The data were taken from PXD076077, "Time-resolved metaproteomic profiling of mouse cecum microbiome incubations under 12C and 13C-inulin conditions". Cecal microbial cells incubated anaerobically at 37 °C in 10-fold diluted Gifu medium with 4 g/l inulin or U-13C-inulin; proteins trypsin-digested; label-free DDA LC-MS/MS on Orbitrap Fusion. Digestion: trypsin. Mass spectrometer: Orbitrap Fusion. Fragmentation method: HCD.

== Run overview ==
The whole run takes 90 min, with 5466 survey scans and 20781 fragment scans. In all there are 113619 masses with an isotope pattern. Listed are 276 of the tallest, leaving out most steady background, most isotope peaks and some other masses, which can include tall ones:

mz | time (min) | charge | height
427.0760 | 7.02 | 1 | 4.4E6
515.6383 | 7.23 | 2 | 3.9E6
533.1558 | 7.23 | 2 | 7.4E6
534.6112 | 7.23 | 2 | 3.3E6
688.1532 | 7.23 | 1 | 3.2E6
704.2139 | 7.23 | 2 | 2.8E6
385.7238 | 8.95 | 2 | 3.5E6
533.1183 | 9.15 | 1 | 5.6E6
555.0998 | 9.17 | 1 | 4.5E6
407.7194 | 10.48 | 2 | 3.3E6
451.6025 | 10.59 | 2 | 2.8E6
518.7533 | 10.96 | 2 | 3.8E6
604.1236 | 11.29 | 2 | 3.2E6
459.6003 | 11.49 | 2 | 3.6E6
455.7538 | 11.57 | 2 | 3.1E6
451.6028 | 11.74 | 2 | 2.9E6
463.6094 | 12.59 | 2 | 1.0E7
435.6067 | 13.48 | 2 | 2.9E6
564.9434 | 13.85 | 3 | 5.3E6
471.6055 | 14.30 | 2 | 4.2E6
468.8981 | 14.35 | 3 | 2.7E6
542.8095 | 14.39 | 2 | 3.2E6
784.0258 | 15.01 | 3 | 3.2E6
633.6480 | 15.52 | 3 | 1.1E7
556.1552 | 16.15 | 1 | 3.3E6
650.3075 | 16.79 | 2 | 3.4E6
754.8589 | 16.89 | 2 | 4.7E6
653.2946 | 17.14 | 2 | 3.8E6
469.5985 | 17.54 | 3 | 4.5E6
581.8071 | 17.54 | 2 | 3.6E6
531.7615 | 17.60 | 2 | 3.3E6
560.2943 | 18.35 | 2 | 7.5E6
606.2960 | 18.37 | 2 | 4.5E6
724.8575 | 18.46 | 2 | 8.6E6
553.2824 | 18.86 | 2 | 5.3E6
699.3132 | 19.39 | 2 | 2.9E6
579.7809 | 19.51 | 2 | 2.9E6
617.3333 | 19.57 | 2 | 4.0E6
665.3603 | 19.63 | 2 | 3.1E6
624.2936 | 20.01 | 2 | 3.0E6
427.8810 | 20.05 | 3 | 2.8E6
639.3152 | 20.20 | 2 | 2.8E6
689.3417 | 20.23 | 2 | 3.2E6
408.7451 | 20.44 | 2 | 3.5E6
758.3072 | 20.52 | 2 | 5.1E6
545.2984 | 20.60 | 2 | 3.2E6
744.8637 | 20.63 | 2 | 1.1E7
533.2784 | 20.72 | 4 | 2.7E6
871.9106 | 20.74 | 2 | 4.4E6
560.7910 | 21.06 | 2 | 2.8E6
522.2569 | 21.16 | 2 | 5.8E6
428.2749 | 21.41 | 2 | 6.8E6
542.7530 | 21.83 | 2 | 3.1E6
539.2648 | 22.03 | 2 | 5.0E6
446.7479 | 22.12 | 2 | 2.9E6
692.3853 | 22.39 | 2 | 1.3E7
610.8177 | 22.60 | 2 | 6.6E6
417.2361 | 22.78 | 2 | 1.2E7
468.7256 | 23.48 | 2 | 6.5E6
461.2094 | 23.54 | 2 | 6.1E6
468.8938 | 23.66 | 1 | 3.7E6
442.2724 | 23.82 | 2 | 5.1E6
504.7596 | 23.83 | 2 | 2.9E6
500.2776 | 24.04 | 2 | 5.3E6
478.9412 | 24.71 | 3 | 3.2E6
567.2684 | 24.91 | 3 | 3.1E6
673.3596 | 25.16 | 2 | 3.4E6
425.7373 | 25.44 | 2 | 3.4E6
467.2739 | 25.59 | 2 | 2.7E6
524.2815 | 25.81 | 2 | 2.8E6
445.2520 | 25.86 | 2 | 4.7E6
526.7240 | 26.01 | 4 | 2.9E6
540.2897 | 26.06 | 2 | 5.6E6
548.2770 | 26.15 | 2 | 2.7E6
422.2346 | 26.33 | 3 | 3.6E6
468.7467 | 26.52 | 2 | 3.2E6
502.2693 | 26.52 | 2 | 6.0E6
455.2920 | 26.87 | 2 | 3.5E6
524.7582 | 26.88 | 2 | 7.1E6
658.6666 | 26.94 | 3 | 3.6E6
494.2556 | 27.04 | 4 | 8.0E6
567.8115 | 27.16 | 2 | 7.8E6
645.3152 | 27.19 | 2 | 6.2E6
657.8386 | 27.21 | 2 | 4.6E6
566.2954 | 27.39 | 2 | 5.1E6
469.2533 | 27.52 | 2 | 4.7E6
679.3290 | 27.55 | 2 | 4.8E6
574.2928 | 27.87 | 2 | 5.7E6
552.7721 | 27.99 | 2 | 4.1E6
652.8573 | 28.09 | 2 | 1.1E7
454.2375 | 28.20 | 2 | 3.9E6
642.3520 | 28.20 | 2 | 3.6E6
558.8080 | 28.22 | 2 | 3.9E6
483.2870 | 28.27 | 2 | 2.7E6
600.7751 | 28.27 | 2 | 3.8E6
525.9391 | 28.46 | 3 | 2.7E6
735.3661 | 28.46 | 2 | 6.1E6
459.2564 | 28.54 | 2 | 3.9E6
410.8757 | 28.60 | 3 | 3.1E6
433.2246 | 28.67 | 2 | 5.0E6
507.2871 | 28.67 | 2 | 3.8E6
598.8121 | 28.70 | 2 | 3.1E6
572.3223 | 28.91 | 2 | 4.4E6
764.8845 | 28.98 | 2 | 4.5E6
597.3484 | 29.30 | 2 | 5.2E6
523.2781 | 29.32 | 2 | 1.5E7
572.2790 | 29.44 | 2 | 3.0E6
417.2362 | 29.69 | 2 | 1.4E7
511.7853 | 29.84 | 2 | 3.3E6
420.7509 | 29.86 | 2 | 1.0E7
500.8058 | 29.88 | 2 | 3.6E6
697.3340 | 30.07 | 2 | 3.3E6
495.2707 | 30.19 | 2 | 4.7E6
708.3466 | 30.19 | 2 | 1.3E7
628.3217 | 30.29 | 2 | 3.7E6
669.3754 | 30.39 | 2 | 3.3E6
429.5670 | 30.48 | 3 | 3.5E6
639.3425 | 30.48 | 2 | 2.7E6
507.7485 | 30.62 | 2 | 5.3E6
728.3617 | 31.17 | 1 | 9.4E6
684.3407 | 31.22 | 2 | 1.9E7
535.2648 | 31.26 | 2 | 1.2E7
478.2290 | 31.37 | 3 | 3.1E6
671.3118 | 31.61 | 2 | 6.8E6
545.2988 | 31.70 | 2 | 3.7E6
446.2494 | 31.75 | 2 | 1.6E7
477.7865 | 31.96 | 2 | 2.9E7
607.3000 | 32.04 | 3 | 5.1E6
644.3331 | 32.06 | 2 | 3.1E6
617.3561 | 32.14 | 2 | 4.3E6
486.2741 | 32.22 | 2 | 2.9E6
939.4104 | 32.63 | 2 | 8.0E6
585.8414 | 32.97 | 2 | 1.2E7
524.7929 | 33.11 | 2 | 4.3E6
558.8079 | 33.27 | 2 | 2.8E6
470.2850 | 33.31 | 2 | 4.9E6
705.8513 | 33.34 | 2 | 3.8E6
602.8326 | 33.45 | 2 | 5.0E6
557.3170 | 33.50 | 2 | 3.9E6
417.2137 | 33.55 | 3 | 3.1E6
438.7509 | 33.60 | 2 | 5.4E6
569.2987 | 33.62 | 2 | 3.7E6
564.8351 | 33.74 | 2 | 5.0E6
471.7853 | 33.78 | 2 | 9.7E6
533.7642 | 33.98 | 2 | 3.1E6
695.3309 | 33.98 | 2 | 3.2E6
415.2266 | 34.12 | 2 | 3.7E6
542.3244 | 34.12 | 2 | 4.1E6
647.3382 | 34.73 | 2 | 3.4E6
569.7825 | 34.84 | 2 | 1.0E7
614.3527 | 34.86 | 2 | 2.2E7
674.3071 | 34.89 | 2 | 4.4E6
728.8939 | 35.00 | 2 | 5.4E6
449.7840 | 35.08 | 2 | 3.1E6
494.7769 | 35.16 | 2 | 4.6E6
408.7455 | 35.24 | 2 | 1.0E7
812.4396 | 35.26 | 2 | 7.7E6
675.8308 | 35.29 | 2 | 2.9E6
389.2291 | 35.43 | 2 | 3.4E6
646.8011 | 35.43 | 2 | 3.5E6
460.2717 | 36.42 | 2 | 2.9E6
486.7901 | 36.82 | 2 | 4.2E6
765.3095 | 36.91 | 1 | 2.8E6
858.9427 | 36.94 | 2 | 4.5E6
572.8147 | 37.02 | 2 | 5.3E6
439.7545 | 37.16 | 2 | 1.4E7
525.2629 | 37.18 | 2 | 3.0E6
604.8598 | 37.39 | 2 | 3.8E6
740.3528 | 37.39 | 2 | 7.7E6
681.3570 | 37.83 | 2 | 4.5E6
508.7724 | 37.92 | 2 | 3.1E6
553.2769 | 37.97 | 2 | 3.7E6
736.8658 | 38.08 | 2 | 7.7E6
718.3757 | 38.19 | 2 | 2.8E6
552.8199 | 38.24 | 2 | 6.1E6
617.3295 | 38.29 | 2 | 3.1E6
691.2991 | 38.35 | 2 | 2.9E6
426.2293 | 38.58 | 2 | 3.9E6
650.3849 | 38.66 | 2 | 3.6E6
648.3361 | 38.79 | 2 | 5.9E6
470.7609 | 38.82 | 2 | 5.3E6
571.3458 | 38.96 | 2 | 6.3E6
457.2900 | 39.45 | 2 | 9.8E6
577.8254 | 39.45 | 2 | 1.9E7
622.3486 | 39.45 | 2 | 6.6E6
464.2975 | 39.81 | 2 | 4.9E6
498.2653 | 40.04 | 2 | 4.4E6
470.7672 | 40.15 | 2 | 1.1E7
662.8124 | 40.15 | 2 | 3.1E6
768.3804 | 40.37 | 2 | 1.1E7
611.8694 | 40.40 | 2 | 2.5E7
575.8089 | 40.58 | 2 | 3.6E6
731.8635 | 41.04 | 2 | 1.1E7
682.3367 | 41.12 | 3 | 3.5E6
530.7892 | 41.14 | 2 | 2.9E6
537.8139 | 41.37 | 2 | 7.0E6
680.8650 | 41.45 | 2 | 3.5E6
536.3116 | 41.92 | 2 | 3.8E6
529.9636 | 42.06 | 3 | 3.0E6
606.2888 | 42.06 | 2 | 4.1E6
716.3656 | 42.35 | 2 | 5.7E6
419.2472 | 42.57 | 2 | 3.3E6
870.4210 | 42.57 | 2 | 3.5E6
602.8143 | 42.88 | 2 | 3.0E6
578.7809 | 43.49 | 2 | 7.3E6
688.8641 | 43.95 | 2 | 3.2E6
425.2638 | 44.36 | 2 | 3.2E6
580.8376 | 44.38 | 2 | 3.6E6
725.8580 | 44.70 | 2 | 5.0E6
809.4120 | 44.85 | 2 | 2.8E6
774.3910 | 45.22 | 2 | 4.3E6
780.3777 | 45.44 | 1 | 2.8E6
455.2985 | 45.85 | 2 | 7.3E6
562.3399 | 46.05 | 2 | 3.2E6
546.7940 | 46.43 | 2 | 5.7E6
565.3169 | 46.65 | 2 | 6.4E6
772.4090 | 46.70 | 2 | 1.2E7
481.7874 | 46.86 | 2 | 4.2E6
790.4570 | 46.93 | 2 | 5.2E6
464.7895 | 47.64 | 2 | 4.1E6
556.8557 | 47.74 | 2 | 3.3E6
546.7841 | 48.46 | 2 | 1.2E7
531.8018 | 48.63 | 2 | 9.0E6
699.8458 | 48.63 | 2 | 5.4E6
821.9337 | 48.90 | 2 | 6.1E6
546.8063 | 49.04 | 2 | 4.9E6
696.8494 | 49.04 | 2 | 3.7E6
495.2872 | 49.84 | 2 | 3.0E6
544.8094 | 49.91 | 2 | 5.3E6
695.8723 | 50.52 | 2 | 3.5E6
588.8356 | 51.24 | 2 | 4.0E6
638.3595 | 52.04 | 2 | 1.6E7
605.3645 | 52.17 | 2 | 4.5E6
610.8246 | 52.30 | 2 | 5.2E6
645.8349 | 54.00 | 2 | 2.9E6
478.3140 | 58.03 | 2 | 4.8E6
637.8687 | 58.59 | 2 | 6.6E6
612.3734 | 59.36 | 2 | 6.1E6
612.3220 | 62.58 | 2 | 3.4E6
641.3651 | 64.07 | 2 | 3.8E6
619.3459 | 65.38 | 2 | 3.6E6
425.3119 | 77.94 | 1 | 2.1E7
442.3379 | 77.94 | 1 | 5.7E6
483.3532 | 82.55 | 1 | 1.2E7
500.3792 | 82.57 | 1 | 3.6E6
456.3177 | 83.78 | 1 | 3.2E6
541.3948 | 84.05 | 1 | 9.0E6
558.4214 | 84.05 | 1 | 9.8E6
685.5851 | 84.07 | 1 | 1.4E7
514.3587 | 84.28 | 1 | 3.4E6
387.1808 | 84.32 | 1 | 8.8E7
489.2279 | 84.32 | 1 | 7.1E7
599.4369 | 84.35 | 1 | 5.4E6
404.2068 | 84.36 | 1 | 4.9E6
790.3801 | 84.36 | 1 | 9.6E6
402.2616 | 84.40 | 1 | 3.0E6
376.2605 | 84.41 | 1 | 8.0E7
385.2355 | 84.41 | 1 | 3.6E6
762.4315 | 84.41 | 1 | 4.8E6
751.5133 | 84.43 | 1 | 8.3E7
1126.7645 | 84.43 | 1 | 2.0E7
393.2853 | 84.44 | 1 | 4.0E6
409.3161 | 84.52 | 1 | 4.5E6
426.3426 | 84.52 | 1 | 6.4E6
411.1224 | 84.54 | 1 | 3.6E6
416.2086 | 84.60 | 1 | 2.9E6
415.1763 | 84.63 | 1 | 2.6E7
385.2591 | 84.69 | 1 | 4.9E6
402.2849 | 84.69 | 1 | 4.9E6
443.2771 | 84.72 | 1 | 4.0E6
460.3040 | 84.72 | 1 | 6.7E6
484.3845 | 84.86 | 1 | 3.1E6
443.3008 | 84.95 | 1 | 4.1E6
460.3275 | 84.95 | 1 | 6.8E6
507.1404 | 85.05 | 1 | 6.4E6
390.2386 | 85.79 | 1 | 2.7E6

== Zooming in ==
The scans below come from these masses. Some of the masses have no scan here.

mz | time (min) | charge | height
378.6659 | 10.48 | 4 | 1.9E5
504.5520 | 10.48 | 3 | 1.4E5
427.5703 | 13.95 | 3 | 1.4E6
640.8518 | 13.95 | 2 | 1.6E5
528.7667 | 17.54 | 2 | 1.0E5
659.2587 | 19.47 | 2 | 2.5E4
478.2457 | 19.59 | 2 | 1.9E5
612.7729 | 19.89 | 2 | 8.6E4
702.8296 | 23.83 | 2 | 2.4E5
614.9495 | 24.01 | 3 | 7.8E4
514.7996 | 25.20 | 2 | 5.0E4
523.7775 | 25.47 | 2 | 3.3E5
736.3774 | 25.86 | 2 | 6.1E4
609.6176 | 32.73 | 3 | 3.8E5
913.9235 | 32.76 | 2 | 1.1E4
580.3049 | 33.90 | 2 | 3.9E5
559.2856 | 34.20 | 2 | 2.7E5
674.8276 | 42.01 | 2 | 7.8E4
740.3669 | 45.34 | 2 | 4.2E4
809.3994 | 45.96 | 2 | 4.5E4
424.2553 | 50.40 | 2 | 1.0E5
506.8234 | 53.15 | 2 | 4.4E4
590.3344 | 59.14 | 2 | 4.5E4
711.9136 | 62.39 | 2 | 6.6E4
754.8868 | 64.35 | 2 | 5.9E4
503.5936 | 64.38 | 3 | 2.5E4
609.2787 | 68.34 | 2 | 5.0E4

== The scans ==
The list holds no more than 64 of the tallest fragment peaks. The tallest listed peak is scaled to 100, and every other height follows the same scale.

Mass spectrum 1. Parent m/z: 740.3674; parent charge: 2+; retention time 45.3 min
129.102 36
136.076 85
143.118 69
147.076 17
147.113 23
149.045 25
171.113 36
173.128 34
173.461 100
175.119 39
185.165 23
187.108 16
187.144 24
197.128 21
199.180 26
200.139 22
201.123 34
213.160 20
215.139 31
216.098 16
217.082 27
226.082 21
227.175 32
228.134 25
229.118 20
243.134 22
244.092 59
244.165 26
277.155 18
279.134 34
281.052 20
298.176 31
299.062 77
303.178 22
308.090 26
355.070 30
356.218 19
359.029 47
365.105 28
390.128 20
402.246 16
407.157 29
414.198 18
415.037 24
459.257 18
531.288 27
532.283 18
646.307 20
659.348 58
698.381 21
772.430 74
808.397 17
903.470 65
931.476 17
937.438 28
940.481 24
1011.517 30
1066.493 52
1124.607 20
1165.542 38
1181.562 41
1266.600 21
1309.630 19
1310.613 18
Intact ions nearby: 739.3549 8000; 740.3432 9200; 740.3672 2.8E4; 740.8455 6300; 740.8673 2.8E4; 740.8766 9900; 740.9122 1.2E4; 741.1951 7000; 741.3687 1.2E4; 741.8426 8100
Peak annotations: 175.119 is y1 +R, 303.178 is y2 +Q, 402.246 is y3 +V, 531.288 is y4 +E, 659.348 is y5 +Q, 772.430 is y6 +I, 903.470 is y7 +M, 1181.562 is y9 +DY, 1309.630 is y10 +Q, 171.113 is b2 +AV, 414.198 is b4 +QD, 646.307 is y10-H2O 2+, 143.118 is a2, 407.157 is int QDY, 136.076 is imm(Y)
Suggested sequence: AVQDYMIQEVQR
Posterior probability: 99%
Alternative assignments: none close

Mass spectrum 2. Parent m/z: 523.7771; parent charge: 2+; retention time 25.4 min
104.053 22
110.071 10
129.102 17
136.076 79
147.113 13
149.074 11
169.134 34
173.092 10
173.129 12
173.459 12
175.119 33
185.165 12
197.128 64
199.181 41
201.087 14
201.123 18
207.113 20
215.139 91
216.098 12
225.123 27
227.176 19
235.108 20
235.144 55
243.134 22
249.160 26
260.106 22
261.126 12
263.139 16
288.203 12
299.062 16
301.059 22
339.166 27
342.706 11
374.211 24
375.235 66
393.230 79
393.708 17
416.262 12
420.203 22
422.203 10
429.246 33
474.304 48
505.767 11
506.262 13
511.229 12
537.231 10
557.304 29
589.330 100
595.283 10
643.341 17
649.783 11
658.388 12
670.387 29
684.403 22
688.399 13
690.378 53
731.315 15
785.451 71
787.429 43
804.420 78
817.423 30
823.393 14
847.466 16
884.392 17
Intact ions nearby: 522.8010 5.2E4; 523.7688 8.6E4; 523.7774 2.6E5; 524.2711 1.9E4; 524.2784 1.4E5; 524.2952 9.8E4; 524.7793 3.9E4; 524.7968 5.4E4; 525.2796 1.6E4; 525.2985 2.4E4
Peak annotations: 175.119 is y1 +R, 288.203 is y2 +L, 375.235 is y3 +S, 474.304 is y4 +V, 589.330 is y5 +D, 690.378 is y6 +T, 804.420 is y7 +N, 243.134 is b2 +EL, 393.708 is y7-H2O 2+, 225.123 is b2-H2O, 339.166 is b3-H2O, 215.139 is a2
Suggested sequence: ELNTDVSLR
Posterior probability: 99%
Alternative assignments: none close

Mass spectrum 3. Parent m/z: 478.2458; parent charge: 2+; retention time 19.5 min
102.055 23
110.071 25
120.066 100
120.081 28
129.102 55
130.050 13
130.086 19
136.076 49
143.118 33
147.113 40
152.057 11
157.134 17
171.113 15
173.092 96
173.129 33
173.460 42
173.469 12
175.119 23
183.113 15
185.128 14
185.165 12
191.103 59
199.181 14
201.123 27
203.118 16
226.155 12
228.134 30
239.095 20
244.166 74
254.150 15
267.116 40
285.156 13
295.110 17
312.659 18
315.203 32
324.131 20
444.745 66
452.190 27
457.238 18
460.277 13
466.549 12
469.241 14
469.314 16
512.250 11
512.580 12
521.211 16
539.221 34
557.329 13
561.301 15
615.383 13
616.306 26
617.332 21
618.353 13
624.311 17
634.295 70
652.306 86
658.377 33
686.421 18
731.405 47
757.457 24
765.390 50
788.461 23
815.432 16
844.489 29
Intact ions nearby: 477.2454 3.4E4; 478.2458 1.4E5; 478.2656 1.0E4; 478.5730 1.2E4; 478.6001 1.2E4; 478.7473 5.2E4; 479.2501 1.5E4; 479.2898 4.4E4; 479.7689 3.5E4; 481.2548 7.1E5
Peak annotations: 120.066 is y1 +T, 191.103 is y2 +A, 324.131 is b3 +DAH, 452.190 is b4 +Q, 539.221 is b5 +S, 652.306 is b6 +L, 765.390 is b7 +I, 102.055 is y1-H2O, 173.092 is y2-H2O, 521.211 is b5-H2O, 634.295 is b6-H2O, 624.311 is a6, 469.241 is p-H2O 2+, 110.071 is imm(H)
Suggested sequence: DAHQSLIAT
Posterior probability: 98%
Alternative assignments: none close

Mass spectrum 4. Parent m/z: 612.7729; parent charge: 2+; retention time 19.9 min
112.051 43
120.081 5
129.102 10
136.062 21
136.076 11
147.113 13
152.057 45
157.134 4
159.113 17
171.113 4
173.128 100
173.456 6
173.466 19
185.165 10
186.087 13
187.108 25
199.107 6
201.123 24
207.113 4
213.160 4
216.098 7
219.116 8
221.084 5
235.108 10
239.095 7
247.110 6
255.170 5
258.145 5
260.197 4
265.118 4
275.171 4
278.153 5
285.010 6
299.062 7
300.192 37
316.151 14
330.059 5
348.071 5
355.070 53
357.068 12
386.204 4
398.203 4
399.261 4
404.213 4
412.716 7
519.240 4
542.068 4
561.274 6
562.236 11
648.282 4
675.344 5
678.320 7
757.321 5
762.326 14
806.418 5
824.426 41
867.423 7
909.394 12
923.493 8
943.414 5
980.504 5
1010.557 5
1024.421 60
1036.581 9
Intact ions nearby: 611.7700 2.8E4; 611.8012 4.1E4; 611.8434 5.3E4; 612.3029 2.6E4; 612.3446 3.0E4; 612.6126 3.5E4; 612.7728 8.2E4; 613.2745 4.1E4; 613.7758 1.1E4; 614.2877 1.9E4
Peak annotations: 147.113 is y1 +K, 275.171 is y2 +Q, 404.213 is y3 +E, 519.240 is y4 +D, 648.282 is y5 +E, 762.326 is y6 +N, 909.394 is y7 +F, 1024.421 is y8 +D, 201.123 is b2 +SI, 316.151 is b3 +D, 129.102 is y1-H2O, 258.145 is y2-NH3, 386.204 is y3-H2O, 173.128 is a2, 120.081 is imm(F)
Suggested sequence: SIDFNEDEQK
Posterior probability: 99%
Alternative assignments: none close

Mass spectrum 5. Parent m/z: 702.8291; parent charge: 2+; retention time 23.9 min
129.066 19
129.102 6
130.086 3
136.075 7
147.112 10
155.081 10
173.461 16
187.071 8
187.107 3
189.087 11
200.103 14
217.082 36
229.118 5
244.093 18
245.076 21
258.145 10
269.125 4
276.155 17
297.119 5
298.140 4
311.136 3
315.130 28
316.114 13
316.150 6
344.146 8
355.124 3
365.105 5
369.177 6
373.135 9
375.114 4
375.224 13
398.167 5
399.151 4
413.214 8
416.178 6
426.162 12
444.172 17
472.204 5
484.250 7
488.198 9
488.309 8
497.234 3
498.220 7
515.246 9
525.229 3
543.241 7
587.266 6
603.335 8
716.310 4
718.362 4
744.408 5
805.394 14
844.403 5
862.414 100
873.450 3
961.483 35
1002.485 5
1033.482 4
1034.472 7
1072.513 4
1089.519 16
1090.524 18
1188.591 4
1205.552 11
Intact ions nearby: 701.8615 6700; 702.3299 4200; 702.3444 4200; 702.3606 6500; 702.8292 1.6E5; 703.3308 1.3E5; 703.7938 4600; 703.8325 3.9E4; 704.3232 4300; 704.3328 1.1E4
Peak annotations: 147.112 is y1 +K, 276.155 is y2 +E, 375.224 is y3 +V, 488.309 is y4 +L, 603.335 is y5 +D, 718.362 is y6 +D, 805.394 is y7 +S, 862.414 is y8 +G, 961.483 is y9 +V, 1090.524 is y10 +E, 1205.552 is y11 +D, 129.066 is b2 +AG, 200.103 is b3 +A, 315.130 is b4 +D, 444.172 is b5 +E, 543.241 is b6 +V, 129.102 is y1-H2O, 130.086 is y1-NH3, 258.145 is y2-H2O, 844.403 is y8-H2O, 1072.513 is y10-H2O, 297.119 is b4-H2O, 426.162 is b5-H2O, 525.229 is b6-H2O, 416.178 is a5, 515.246 is a6, 187.071 is int AD, 217.082 is int DE-CO, 229.118 is int EV, 244.093 is int GAD, 245.076 is int DE, 316.114 is int ADE, 344.146 is int DEV, 373.135 is int GADE, 375.114 is int GSDD
Suggested sequence: AGADEVGSDDLVEK
Posterior probability: 99%
Alternative assignments: none close

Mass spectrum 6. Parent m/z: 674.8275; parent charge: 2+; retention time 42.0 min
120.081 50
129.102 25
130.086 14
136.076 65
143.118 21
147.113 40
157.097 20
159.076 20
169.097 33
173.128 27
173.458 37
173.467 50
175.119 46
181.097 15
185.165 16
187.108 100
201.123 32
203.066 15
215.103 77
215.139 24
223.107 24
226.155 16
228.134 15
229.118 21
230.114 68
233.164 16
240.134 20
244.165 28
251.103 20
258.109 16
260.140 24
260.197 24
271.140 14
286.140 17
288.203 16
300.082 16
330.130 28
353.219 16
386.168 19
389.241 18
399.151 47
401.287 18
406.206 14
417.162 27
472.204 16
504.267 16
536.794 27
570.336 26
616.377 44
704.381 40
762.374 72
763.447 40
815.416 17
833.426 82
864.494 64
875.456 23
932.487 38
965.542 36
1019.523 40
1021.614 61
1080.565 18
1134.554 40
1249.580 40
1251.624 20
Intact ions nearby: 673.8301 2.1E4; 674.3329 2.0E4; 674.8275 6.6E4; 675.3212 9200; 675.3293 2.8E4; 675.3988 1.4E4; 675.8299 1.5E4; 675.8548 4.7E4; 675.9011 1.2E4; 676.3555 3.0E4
Peak annotations: 147.113 is y1 +K, 260.197 is y2 +L, 389.241 is y3 +E, 504.267 is y4 +D, 704.381 is y6 +SL, 833.426 is y7 +E, 932.487 is y8 +V, 1019.523 is y9 +S, 1134.554 is y10 +D, 1249.580 is y11 +D, 215.103 is b2 +VD, 330.130 is b3 +D, 417.162 is b4 +S, 129.102 is y1-H2O, 130.086 is y1-NH3, 815.416 is y7-H2O, 399.151 is b4-H2O, 187.108 is a2
Suggested sequence: VDDSVESLDELK
Posterior probability: 99%
Alternative assignments: none close

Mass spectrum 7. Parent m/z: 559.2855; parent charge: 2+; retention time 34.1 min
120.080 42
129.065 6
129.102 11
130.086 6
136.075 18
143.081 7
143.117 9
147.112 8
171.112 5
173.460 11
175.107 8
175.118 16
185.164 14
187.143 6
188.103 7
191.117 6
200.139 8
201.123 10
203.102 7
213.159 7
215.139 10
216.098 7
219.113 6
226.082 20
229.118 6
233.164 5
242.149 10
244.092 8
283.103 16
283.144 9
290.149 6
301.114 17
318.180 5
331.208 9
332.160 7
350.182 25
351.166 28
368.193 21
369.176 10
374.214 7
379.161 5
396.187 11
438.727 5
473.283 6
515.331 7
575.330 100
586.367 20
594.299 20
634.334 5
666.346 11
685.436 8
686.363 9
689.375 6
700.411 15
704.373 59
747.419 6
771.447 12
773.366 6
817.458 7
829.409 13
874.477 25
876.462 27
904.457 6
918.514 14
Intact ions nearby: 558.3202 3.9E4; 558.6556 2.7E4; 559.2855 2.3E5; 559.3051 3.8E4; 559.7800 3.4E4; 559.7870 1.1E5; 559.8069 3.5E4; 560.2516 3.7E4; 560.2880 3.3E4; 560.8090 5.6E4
Peak annotations: 175.118 is y1 +R, 331.208 is y3 +GV, 575.330 is y5 +PF, 704.373 is y6 +E, 817.458 is y7 +I, 874.477 is y8 +G, 244.092 is b2 +EN, 301.114 is b3 +G, 686.363 is y6-H2O, 226.082 is b2-H2O, 283.103 is b3-H2O, 396.187 is b4-H2O, 216.098 is a2, 143.117 is int GI-CO, 171.112 is int GI, 120.080 is imm(F)
Suggested sequence: ENGIEPFGVR
Posterior probability: 99%
Alternative assignments: none close

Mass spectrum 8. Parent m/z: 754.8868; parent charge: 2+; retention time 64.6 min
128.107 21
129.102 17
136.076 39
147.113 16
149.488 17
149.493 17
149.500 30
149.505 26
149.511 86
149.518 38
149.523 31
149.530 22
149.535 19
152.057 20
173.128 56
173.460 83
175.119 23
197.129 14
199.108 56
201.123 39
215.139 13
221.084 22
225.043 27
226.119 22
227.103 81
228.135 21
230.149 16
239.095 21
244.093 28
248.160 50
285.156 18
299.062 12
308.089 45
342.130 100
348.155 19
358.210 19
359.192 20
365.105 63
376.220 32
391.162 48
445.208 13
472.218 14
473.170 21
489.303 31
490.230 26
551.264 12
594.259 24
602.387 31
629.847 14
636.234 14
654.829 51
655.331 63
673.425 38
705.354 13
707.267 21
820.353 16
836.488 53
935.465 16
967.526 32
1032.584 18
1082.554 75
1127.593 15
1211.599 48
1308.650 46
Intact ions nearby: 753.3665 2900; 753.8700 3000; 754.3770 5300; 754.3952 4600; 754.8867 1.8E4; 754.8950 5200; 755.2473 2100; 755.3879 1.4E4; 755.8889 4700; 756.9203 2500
Peak annotations: 147.113 is y1 +K, 248.160 is y2 +T, 376.220 is y3 +Q, 489.303 is y4 +I, 602.387 is y5 +L, 673.425 is y6 +A, 836.488 is y7 +Y, 967.526 is y8 +M, 1082.554 is y9 +D, 1211.599 is y10 +E, 1308.650 is y11 +P, 654.829 is y11 2+, 705.354 is y12 2+ +T, 201.123 is b2 +VT, 129.102 is y1-H2O, 230.149 is y2-H2O, 358.210 is y3-H2O, 359.192 is y3-NH3, 173.128 is a2, 342.130 is int PED, 473.170 is int PEDM, 636.234 is int PEDMY, 707.267 is int PEDMYA, 136.076 is imm(Y), 655.331 is y11 2+ iso1
Suggested sequence: VTPEDMYALIQTK
Posterior probability: 99%
Alternative assignments: none close

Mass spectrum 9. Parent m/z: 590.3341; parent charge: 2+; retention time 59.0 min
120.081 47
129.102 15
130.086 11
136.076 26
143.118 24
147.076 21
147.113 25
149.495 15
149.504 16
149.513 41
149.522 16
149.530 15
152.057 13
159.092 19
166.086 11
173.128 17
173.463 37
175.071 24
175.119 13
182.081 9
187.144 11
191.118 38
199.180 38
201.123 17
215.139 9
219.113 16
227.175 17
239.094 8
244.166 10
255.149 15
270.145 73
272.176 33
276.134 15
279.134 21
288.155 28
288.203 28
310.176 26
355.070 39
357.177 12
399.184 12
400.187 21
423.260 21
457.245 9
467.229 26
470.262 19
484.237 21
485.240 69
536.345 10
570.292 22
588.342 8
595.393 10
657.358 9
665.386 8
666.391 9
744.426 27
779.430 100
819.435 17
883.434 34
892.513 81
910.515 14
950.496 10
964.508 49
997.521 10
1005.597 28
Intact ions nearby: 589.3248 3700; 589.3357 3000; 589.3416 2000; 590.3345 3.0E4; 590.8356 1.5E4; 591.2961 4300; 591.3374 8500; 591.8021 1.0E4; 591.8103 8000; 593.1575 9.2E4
Peak annotations: 147.113 is y1 +K, 310.176 is y2 +Y, 423.260 is y3 +L, 536.345 is y4 +I, 665.386 is y5 +E, 779.430 is y6 +N, 892.513 is y7 +I, 1005.597 is y8 +L, 175.071 is b2 +SS, 288.155 is b3 +L, 129.102 is y1-H2O, 130.086 is y1-NH3, 270.145 is b3-H2O, 147.076 is a2, 357.177 is int INE, 470.262 is int LINE, 136.076 is imm(Y)
Suggested sequence: SSLINEILYK
Posterior probability: 99%
Alternative assignments: none close

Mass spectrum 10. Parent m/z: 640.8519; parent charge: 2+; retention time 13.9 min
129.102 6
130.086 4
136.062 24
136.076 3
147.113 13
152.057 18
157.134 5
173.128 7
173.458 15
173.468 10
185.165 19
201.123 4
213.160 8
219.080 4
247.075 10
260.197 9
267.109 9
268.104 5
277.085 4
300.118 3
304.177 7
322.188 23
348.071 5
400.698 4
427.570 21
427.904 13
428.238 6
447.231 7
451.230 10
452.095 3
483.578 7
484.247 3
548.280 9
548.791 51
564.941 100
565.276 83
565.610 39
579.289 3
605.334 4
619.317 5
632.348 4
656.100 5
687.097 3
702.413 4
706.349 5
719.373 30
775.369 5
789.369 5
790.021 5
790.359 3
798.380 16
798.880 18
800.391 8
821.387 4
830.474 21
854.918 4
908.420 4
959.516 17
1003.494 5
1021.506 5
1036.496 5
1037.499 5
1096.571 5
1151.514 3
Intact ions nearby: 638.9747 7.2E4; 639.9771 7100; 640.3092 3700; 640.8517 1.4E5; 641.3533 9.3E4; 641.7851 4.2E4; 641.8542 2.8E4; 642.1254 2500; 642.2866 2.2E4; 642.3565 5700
Peak annotations: 147.113 is y1 +K, 260.197 is y2 +I, 702.413 is y7, 830.474 is y9 +GA, 959.516 is y10 +E, 1096.571 is y11 +H, 548.791 is y11 2+, 605.334 is y12 2+ +I, 322.188 is b3 +AIH, 451.230 is b4 +E, 579.289 is b6 +GA, 821.387 is b9 +GNA, 908.420 is b10 +S, 1021.506 is b11 +L, 129.102 is y1-H2O, 130.086 is y1-NH3, 304.177 is b3-H2O, 1003.494 is b11-H2O, 157.134 is a2
Suggested sequence: AIHEGAGNASLIK
Posterior probability: 99%
Alternative assignments: none close

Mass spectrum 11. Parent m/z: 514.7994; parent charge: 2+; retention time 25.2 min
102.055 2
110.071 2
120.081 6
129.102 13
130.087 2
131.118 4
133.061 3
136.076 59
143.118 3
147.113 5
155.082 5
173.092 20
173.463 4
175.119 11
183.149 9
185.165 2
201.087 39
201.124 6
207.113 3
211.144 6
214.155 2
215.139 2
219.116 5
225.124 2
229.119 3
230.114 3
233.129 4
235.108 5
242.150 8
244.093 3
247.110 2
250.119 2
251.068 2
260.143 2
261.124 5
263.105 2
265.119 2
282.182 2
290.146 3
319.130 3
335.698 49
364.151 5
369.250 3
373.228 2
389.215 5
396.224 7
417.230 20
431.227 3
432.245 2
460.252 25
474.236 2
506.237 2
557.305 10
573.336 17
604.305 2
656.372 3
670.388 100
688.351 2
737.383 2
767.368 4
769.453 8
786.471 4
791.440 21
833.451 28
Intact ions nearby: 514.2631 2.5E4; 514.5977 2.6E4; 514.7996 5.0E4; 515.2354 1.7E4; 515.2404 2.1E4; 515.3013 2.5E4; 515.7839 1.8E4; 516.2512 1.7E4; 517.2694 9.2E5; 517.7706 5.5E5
Peak annotations: 175.119 is y1 +R, 290.146 is y2 +D, 460.252 is y4 +LG, 557.305 is y5 +P, 656.372 is y6 +V, 769.453 is y7 +L, 260.143 is b2 +MK, 373.228 is b3 +L
Suggested sequence: MKLVPLGDR
Posterior probability: 70%
Alternative assignments: none close

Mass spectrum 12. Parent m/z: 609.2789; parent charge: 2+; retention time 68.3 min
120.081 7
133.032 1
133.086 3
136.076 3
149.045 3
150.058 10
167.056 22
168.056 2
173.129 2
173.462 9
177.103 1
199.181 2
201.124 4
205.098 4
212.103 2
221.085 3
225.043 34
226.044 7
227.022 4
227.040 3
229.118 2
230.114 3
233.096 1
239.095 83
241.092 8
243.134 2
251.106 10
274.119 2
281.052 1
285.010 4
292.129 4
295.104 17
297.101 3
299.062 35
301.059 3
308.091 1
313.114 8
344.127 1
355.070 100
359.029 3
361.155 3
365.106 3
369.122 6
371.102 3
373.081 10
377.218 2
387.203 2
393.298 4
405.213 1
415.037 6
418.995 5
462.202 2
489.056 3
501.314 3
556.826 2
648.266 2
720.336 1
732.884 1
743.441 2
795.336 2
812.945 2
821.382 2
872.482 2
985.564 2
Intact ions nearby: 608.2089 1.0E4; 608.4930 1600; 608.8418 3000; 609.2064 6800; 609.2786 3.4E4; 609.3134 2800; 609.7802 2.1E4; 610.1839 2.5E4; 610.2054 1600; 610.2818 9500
Peak annotations: 150.058 is y1 +M, 251.106 is y2 +T, 205.098 is b2 +FG, 292.129 is b3 +S, 405.213 is b4 +L, 233.096 is y2-H2O, 361.155 is y3-H2O, 462.202 is y4-H2O, 648.266 is y6-H2O, 795.336 is y7-H2O, 274.119 is b3-H2O, 387.203 is b4-H2O, 720.336 is b7-H2O, 821.382 is b8-H2O, 177.103 is a2, 377.218 is a4, 120.081 is imm(F)
Suggested sequence: FGSLFDATQTM
Posterior probability: 90%
Alternative assignments: none close

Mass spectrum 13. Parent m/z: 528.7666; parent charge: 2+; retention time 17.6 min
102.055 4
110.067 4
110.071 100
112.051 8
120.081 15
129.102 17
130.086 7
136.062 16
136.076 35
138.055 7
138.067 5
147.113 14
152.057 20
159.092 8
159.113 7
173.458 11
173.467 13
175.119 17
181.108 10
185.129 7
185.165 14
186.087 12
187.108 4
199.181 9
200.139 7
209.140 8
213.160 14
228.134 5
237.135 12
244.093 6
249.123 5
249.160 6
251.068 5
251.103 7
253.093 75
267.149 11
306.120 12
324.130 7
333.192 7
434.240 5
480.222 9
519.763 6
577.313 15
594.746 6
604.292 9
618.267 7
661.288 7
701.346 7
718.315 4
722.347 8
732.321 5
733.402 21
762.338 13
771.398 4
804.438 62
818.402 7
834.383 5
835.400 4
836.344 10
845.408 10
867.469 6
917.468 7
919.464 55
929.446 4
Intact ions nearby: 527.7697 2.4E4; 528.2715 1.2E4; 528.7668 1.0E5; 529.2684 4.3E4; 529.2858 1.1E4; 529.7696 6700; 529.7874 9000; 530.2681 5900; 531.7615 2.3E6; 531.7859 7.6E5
Peak annotations: 175.119 is y1 +R, 577.313 is y5, 733.402 is y7 +GV, 804.438 is y8 +A, 919.464 is y9 +D, 253.093 is b2 +HD, 324.130 is b3 +A, 480.222 is b5 +GV, 306.120 is b3-H2O, 519.763 is p-H2O 2+, 185.165 is int VL-CO, 213.160 is int VL, 228.134 is int AGV, 244.093 is int DAG, 110.071 is imm(H)
Suggested sequence: HDAGVLSMAR
Posterior probability: 85%
Alternative assignments: none close

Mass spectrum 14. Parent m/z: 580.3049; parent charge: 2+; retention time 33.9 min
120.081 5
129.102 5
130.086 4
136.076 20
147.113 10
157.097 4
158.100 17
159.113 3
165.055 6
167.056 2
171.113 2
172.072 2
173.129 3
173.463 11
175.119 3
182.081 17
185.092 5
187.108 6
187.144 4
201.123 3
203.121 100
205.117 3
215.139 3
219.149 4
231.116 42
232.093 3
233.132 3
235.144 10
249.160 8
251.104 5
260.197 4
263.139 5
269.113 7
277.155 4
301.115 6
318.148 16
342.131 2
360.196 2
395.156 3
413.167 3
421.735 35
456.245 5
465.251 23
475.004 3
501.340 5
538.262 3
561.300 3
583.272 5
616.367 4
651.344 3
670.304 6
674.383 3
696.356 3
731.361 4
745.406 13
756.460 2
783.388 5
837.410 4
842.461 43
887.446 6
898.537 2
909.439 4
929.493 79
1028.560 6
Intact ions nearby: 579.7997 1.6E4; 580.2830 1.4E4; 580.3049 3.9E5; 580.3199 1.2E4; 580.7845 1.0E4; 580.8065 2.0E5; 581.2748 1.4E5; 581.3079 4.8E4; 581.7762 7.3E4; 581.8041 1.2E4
Peak annotations: -
Suggested sequence: no confident match

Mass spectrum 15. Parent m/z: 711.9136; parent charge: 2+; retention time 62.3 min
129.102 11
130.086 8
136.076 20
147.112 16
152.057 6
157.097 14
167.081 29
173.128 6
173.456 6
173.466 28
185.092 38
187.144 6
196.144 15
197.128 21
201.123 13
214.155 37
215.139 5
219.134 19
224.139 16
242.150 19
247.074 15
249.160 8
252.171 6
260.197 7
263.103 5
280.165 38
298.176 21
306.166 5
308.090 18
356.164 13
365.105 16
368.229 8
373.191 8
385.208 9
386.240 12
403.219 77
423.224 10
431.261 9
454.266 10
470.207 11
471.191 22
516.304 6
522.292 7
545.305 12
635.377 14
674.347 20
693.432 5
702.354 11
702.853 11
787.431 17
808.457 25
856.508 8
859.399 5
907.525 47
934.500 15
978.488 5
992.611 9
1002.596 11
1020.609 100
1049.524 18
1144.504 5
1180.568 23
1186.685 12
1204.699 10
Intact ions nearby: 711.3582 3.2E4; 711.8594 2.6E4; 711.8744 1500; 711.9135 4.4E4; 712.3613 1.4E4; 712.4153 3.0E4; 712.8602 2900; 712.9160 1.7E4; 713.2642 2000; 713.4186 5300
Peak annotations: 219.134 is y2 +LS, 306.166 is y3 +S, 403.219 is y4 +P, 516.304 is y5 +L, 386.240 is b4, 693.432 is b7 +PPI, 808.457 is b8 +D, 907.525 is b9 +V, 454.266 is b9 2+, 1020.609 is b10 +L, 1204.699 is b12 +PS, 201.123 is y2-H2O, 385.208 is y4-H2O, 368.229 is b4-H2O, 1002.596 is b10-H2O, 1186.685 is b12-H2O, 992.611 is a10, 280.165 is int VTP-H2O, 298.176 is int VTP, 423.224 is int PPID, 522.292 is int PPIDV, 635.377 is int PPIDVL
Suggested sequence: KGVTPPIDVLPSLS
Posterior probability: 99%
Alternative assignments: none close

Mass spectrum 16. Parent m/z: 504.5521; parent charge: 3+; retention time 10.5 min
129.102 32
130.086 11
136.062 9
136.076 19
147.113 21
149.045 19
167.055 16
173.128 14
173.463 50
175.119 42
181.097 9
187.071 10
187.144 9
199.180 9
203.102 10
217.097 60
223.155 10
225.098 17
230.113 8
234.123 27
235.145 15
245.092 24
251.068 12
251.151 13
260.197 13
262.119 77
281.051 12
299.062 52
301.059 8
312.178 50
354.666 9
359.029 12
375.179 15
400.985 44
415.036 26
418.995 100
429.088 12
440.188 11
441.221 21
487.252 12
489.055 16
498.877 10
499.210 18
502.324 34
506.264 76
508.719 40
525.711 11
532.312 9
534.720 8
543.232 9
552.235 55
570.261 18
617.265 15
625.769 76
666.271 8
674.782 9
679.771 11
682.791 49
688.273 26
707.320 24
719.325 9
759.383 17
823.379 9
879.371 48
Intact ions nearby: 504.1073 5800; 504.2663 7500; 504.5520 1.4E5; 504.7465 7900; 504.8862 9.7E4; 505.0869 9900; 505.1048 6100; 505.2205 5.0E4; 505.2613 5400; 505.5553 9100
Peak annotations: 175.119 is y1 +R, 312.178 is y2 +H, 441.221 is y3 +E, 570.261 is y4 +E, 707.320 is y5 +H, 879.371 is y7 +GD, 440.188 is y7 2+, 508.719 is y8 2+ +H, 552.235 is y9 2+ +S, 625.769 is y10 2+ +F, 682.791 is y11 2+ +N, 262.119 is b2 +FN, 543.232 is y9-H2O 2+, 245.092 is b2-NH3, 234.123 is a2, 498.877 is p-NH3 3+, 499.210 is p-NH3 3+ iso1
Suggested sequence: FNFSHGDHEEHR
Posterior probability: 99%
Alternative assignments: none close

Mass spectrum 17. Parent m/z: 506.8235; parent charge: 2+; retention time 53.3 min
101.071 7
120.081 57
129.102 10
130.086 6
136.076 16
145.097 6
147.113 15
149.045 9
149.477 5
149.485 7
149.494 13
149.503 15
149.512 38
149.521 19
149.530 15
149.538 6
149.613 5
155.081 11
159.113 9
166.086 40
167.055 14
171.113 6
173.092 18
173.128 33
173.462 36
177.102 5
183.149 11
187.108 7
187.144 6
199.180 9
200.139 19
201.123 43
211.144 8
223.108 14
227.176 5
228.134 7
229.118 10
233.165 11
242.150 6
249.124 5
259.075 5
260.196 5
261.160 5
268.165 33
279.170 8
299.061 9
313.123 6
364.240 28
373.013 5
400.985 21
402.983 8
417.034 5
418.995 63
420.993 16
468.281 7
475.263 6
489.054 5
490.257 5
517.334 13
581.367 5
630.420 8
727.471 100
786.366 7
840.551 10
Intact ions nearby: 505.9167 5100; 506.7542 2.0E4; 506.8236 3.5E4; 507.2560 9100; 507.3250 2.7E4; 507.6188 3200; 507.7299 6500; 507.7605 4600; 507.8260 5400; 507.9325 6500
Peak annotations: 147.113 is y1 +K, 260.196 is y2 +I, 517.334 is y5 +LSG, 630.420 is y6 +I, 727.471 is y7 +P, 364.240 is y7 2+, 840.551 is y8 +I, 173.092 is b2 +AT, 129.102 is y1-H2O, 130.086 is y1-NH3, 155.081 is b2-H2O, 268.165 is b3-H2O, 145.097 is a2, 468.281 is int PILSG, 581.367 is int PILSGI
Suggested sequence: ATIPILSGIK
Posterior probability: 99%
Alternative assignments: none close

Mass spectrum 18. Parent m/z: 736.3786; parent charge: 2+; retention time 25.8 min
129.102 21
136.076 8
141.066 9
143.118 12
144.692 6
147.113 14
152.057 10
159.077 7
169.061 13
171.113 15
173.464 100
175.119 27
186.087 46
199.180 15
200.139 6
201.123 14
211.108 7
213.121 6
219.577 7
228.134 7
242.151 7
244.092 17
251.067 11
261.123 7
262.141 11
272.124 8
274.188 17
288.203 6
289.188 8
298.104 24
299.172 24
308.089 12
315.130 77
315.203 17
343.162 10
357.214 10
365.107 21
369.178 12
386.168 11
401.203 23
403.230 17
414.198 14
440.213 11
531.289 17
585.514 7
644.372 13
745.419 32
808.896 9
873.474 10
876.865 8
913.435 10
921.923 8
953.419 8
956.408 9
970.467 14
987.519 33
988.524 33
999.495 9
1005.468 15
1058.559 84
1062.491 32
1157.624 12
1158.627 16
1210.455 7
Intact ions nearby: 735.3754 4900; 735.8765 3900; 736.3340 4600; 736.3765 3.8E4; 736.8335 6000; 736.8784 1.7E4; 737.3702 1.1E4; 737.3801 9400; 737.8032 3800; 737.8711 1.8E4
Peak annotations: 175.119 is y1 +R, 274.188 is y2 +V, 403.230 is y3 +E, 531.289 is y4 +Q, 644.372 is y5 +L, 745.419 is y6 +T, 873.474 is y7 +Q, 987.519 is y8 +N, 1058.559 is y9 +A, 1157.624 is y10 +V, 186.087 is b2 +AN, 315.130 is b3 +E, 414.198 is b4 +V, 169.061 is b2-NH3, 298.104 is b3-NH3, 343.162 is int NEV, 988.524 is y8 iso1, 1158.627 is y10 iso1
Suggested sequence: ANEVANQTLQEVR
Posterior probability: 99%
Alternative assignments: none close

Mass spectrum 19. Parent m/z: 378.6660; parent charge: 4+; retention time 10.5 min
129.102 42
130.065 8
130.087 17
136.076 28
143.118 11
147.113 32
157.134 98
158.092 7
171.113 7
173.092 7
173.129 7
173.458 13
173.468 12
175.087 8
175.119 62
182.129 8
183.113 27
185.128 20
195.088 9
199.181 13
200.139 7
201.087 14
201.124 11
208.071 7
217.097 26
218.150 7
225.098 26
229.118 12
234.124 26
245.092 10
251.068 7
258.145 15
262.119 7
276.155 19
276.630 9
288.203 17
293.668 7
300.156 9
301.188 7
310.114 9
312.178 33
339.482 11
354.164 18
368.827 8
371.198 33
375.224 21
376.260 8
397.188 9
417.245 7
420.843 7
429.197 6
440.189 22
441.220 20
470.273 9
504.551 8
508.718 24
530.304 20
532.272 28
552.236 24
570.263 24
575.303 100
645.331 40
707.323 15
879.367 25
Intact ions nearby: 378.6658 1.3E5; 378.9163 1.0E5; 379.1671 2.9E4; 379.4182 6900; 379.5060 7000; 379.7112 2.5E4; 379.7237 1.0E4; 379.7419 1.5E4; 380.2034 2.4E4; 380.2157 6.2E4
Same neutral mass as scan 16, in a different charge state and at about the same time. Recurring here: that scan's y2, y3, y4, y5, y7, y7 2+, y8 2+ and y9 2+.
Peak annotations: 175.119 is y1 +R, 312.178 is y2 +H, 441.220 is y3 +E, 570.263 is y4 +E, 707.323 is y5 +H, 354.164 is y5 2+, 879.367 is y7 +GD, 440.189 is y7 2+, 508.718 is y8 2+ +H, 339.482 is y8 3+, 552.236 is y9 2+ +S, 262.119 is b2 +FN, 158.092 is y1-NH3, 276.630 is y4-H2O 2+, 245.092 is b2-NH3, 234.124 is a2, 504.551 is p 3+, 310.114 is int HGD
Suggested sequence: FNFSHGDHEEHR
Posterior probability: 99%
Alternative assignments: none close

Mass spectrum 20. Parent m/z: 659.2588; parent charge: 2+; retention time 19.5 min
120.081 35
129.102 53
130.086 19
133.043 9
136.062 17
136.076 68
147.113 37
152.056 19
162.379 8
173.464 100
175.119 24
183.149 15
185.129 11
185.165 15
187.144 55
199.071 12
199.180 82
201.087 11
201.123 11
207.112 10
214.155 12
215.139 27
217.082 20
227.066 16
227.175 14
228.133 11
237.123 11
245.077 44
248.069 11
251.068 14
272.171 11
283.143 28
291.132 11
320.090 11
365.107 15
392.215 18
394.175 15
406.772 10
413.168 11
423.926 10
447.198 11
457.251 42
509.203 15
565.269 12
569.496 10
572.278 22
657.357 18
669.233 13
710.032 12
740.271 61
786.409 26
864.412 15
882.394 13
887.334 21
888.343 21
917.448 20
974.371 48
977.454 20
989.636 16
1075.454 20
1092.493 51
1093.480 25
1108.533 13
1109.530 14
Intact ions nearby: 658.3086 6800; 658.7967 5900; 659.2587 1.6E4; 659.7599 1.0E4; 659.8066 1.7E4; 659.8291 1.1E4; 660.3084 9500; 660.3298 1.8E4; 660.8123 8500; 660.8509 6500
Peak annotations: 147.113 is y1 +K, 394.175 is y3 +C[Carbamidomethyl]S, 509.203 is y4 +D, 669.233 is y5 +C[Carbamidomethyl], 740.271 is y6 +A, 887.334 is y7 +F, 974.371 is y8 +S, 245.077 is b2 +ED, 129.102 is y1-H2O, 130.086 is y1-NH3, 227.066 is b2-H2O, 413.168 is b4-H2O, 217.082 is a2, 120.081 is imm(F), 133.043 is imm(C(cam)), 888.343 is y7 iso1
Suggested sequence: EDVSFAC[Carbamidomethyl]DC[Carbamidomethyl]SK
Posterior probability: 99%
Alternative assignments: none close

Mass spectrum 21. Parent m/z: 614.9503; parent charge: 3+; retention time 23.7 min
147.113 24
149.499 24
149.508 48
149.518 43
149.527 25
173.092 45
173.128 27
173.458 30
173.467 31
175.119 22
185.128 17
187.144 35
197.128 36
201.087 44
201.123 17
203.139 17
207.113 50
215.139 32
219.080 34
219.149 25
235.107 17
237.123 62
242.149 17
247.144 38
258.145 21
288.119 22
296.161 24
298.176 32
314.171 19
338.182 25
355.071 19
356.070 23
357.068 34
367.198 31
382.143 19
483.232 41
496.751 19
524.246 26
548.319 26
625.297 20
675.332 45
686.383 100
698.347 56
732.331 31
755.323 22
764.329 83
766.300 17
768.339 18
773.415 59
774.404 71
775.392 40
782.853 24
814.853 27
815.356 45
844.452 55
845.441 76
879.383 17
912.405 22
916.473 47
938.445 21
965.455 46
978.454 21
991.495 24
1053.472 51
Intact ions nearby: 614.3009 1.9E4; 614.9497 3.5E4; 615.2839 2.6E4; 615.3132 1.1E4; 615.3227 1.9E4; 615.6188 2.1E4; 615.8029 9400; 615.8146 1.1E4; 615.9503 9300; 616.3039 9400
Peak annotations: 175.119 is y1 +R, 338.182 is y2 +Y, 524.246 is y4 +GE, 625.297 is y5 +T, 912.405 is y8 +DAT, 764.329 is y13 2+, 814.853 is y14 2+ +T, 215.139 is b2 +LT, 732.331 is y13-CH4SO 2+, 755.323 is y13-H2O 2+, 782.853 is y14-CH4SO 2+, 197.128 is b2-H2O, 298.176 is b3-H2O, 187.144 is a2, 815.356 is y14 2+ iso1
Suggested sequence: LTTPAM[Oxidation]HYDATTGEYR
Posterior probability: 90%
Alternative assignments: none close

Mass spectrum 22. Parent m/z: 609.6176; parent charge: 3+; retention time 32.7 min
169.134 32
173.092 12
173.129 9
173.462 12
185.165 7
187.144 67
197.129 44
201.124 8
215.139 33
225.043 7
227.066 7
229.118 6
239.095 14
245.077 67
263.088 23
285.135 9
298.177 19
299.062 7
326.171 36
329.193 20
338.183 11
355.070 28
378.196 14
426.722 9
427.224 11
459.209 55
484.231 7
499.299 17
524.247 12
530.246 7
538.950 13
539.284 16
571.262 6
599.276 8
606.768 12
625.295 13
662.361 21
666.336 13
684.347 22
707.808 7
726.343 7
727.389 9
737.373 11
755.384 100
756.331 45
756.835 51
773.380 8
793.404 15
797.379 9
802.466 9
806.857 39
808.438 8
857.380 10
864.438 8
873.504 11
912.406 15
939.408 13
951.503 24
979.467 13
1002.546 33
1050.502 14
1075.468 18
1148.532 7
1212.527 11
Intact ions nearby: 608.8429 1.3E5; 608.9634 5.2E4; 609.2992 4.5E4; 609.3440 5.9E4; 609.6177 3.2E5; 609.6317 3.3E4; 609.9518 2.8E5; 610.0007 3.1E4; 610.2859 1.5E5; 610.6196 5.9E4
Against scan 21, this peptide measures about 16.00 Da lighter. The peaks in common include scan 21's b2, y2, y4, y5 and y8. Moved by the same mass, divided by the ion's charge: that scan's y13 2+ to 756.331, y14 2+ to 806.857.
Peak annotations: 338.183 is y2 +YR, 524.247 is y4 +GE, 625.295 is y5 +T, 726.343 is y6 +T, 797.379 is y7 +A, 912.406 is y8 +D, 1075.468 is y9 +Y, 1212.527 is y10 +H, 606.768 is y10 2+, 707.808 is y12 2+ +AM, 756.331 is y13 2+ +P, 806.857 is y14 2+ +T, 857.380 is y15 2+ +T, 215.139 is b2 +LT, 197.129 is b2-H2O, 298.177 is b3-H2O, 187.144 is a2, 756.835 is y13 2+ iso1
Suggested sequence: LTTPAMHYDATTGEYR
Posterior probability: 99%
Alternative assignments: none close

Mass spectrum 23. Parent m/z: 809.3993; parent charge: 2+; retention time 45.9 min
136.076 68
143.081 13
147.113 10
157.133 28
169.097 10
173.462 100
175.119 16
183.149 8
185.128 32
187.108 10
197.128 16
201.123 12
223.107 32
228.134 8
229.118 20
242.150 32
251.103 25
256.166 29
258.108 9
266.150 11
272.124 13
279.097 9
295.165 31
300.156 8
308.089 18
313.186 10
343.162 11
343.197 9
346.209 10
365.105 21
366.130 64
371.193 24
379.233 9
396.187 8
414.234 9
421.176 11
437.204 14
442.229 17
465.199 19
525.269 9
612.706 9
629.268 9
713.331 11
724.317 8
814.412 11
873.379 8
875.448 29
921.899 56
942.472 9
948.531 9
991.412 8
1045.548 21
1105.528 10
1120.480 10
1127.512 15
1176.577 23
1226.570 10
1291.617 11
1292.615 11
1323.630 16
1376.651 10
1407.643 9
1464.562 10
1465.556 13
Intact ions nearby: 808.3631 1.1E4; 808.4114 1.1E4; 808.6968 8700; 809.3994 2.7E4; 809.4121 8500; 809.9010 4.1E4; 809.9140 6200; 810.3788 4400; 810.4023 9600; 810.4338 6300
Peak annotations: 295.165 is y2 +YL, 942.472 is y8, 1105.528 is y9 +Y, 1176.577 is y10 +A, 1376.651 is y12 +EA, 143.081 is b2 +AA, 242.150 is b3 +V, 371.193 is b4 +E, 442.229 is b5 +A, 1127.512 is b11, 1323.630 is b13 +PV, 343.197 is a4, 414.234 is a5, 272.124 is int EAA, 300.156 is int AVE, 136.076 is imm(Y)
Suggested sequence: AAVEAAYEHQGPVYL
Posterior probability: 99%
Alternative assignments: none close

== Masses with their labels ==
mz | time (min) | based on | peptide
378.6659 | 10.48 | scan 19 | FNFSHGDHEEHR
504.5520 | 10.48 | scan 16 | FNFSHGDHEEHR
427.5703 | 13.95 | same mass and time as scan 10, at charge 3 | AIHEGAGNASLIK
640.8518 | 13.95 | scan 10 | AIHEGAGNASLIK
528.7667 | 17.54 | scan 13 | HDAGVLSMAR
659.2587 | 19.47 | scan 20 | EDVSFAC[Carbamidomethyl]DC[Carbamidomethyl]SK
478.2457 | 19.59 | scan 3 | DAHQSLIAT
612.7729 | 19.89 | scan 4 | SIDFNEDEQK
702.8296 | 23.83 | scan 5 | AGADEVGSDDLVEK
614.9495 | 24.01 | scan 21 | LTTPAM[Oxidation]HYDATTGEYR
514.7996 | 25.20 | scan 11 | MKLVPLGDR (uncertain)
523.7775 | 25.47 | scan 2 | ELNTDVSLR
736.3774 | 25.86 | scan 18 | ANEVANQTLQEVR
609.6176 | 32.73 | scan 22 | LTTPAMHYDATTGEYR
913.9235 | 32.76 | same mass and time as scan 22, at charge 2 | LTTPAMHYDATTGEYR
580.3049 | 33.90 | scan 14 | not assigned
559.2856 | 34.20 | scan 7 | ENGIEPFGVR
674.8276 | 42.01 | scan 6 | VDDSVESLDELK
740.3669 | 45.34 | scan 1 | AVQDYMIQEVQR
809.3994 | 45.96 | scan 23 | AAVEAAYEHQGPVYL
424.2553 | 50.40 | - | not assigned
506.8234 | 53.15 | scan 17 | ATIPILSGIK
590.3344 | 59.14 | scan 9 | SSLINEILYK
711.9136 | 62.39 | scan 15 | KGVTPPIDVLPSLS
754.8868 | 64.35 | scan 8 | VTPEDMYALIQTK
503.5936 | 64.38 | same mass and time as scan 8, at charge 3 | VTPEDMYALIQTK
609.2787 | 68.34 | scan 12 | FGSLFDATQTM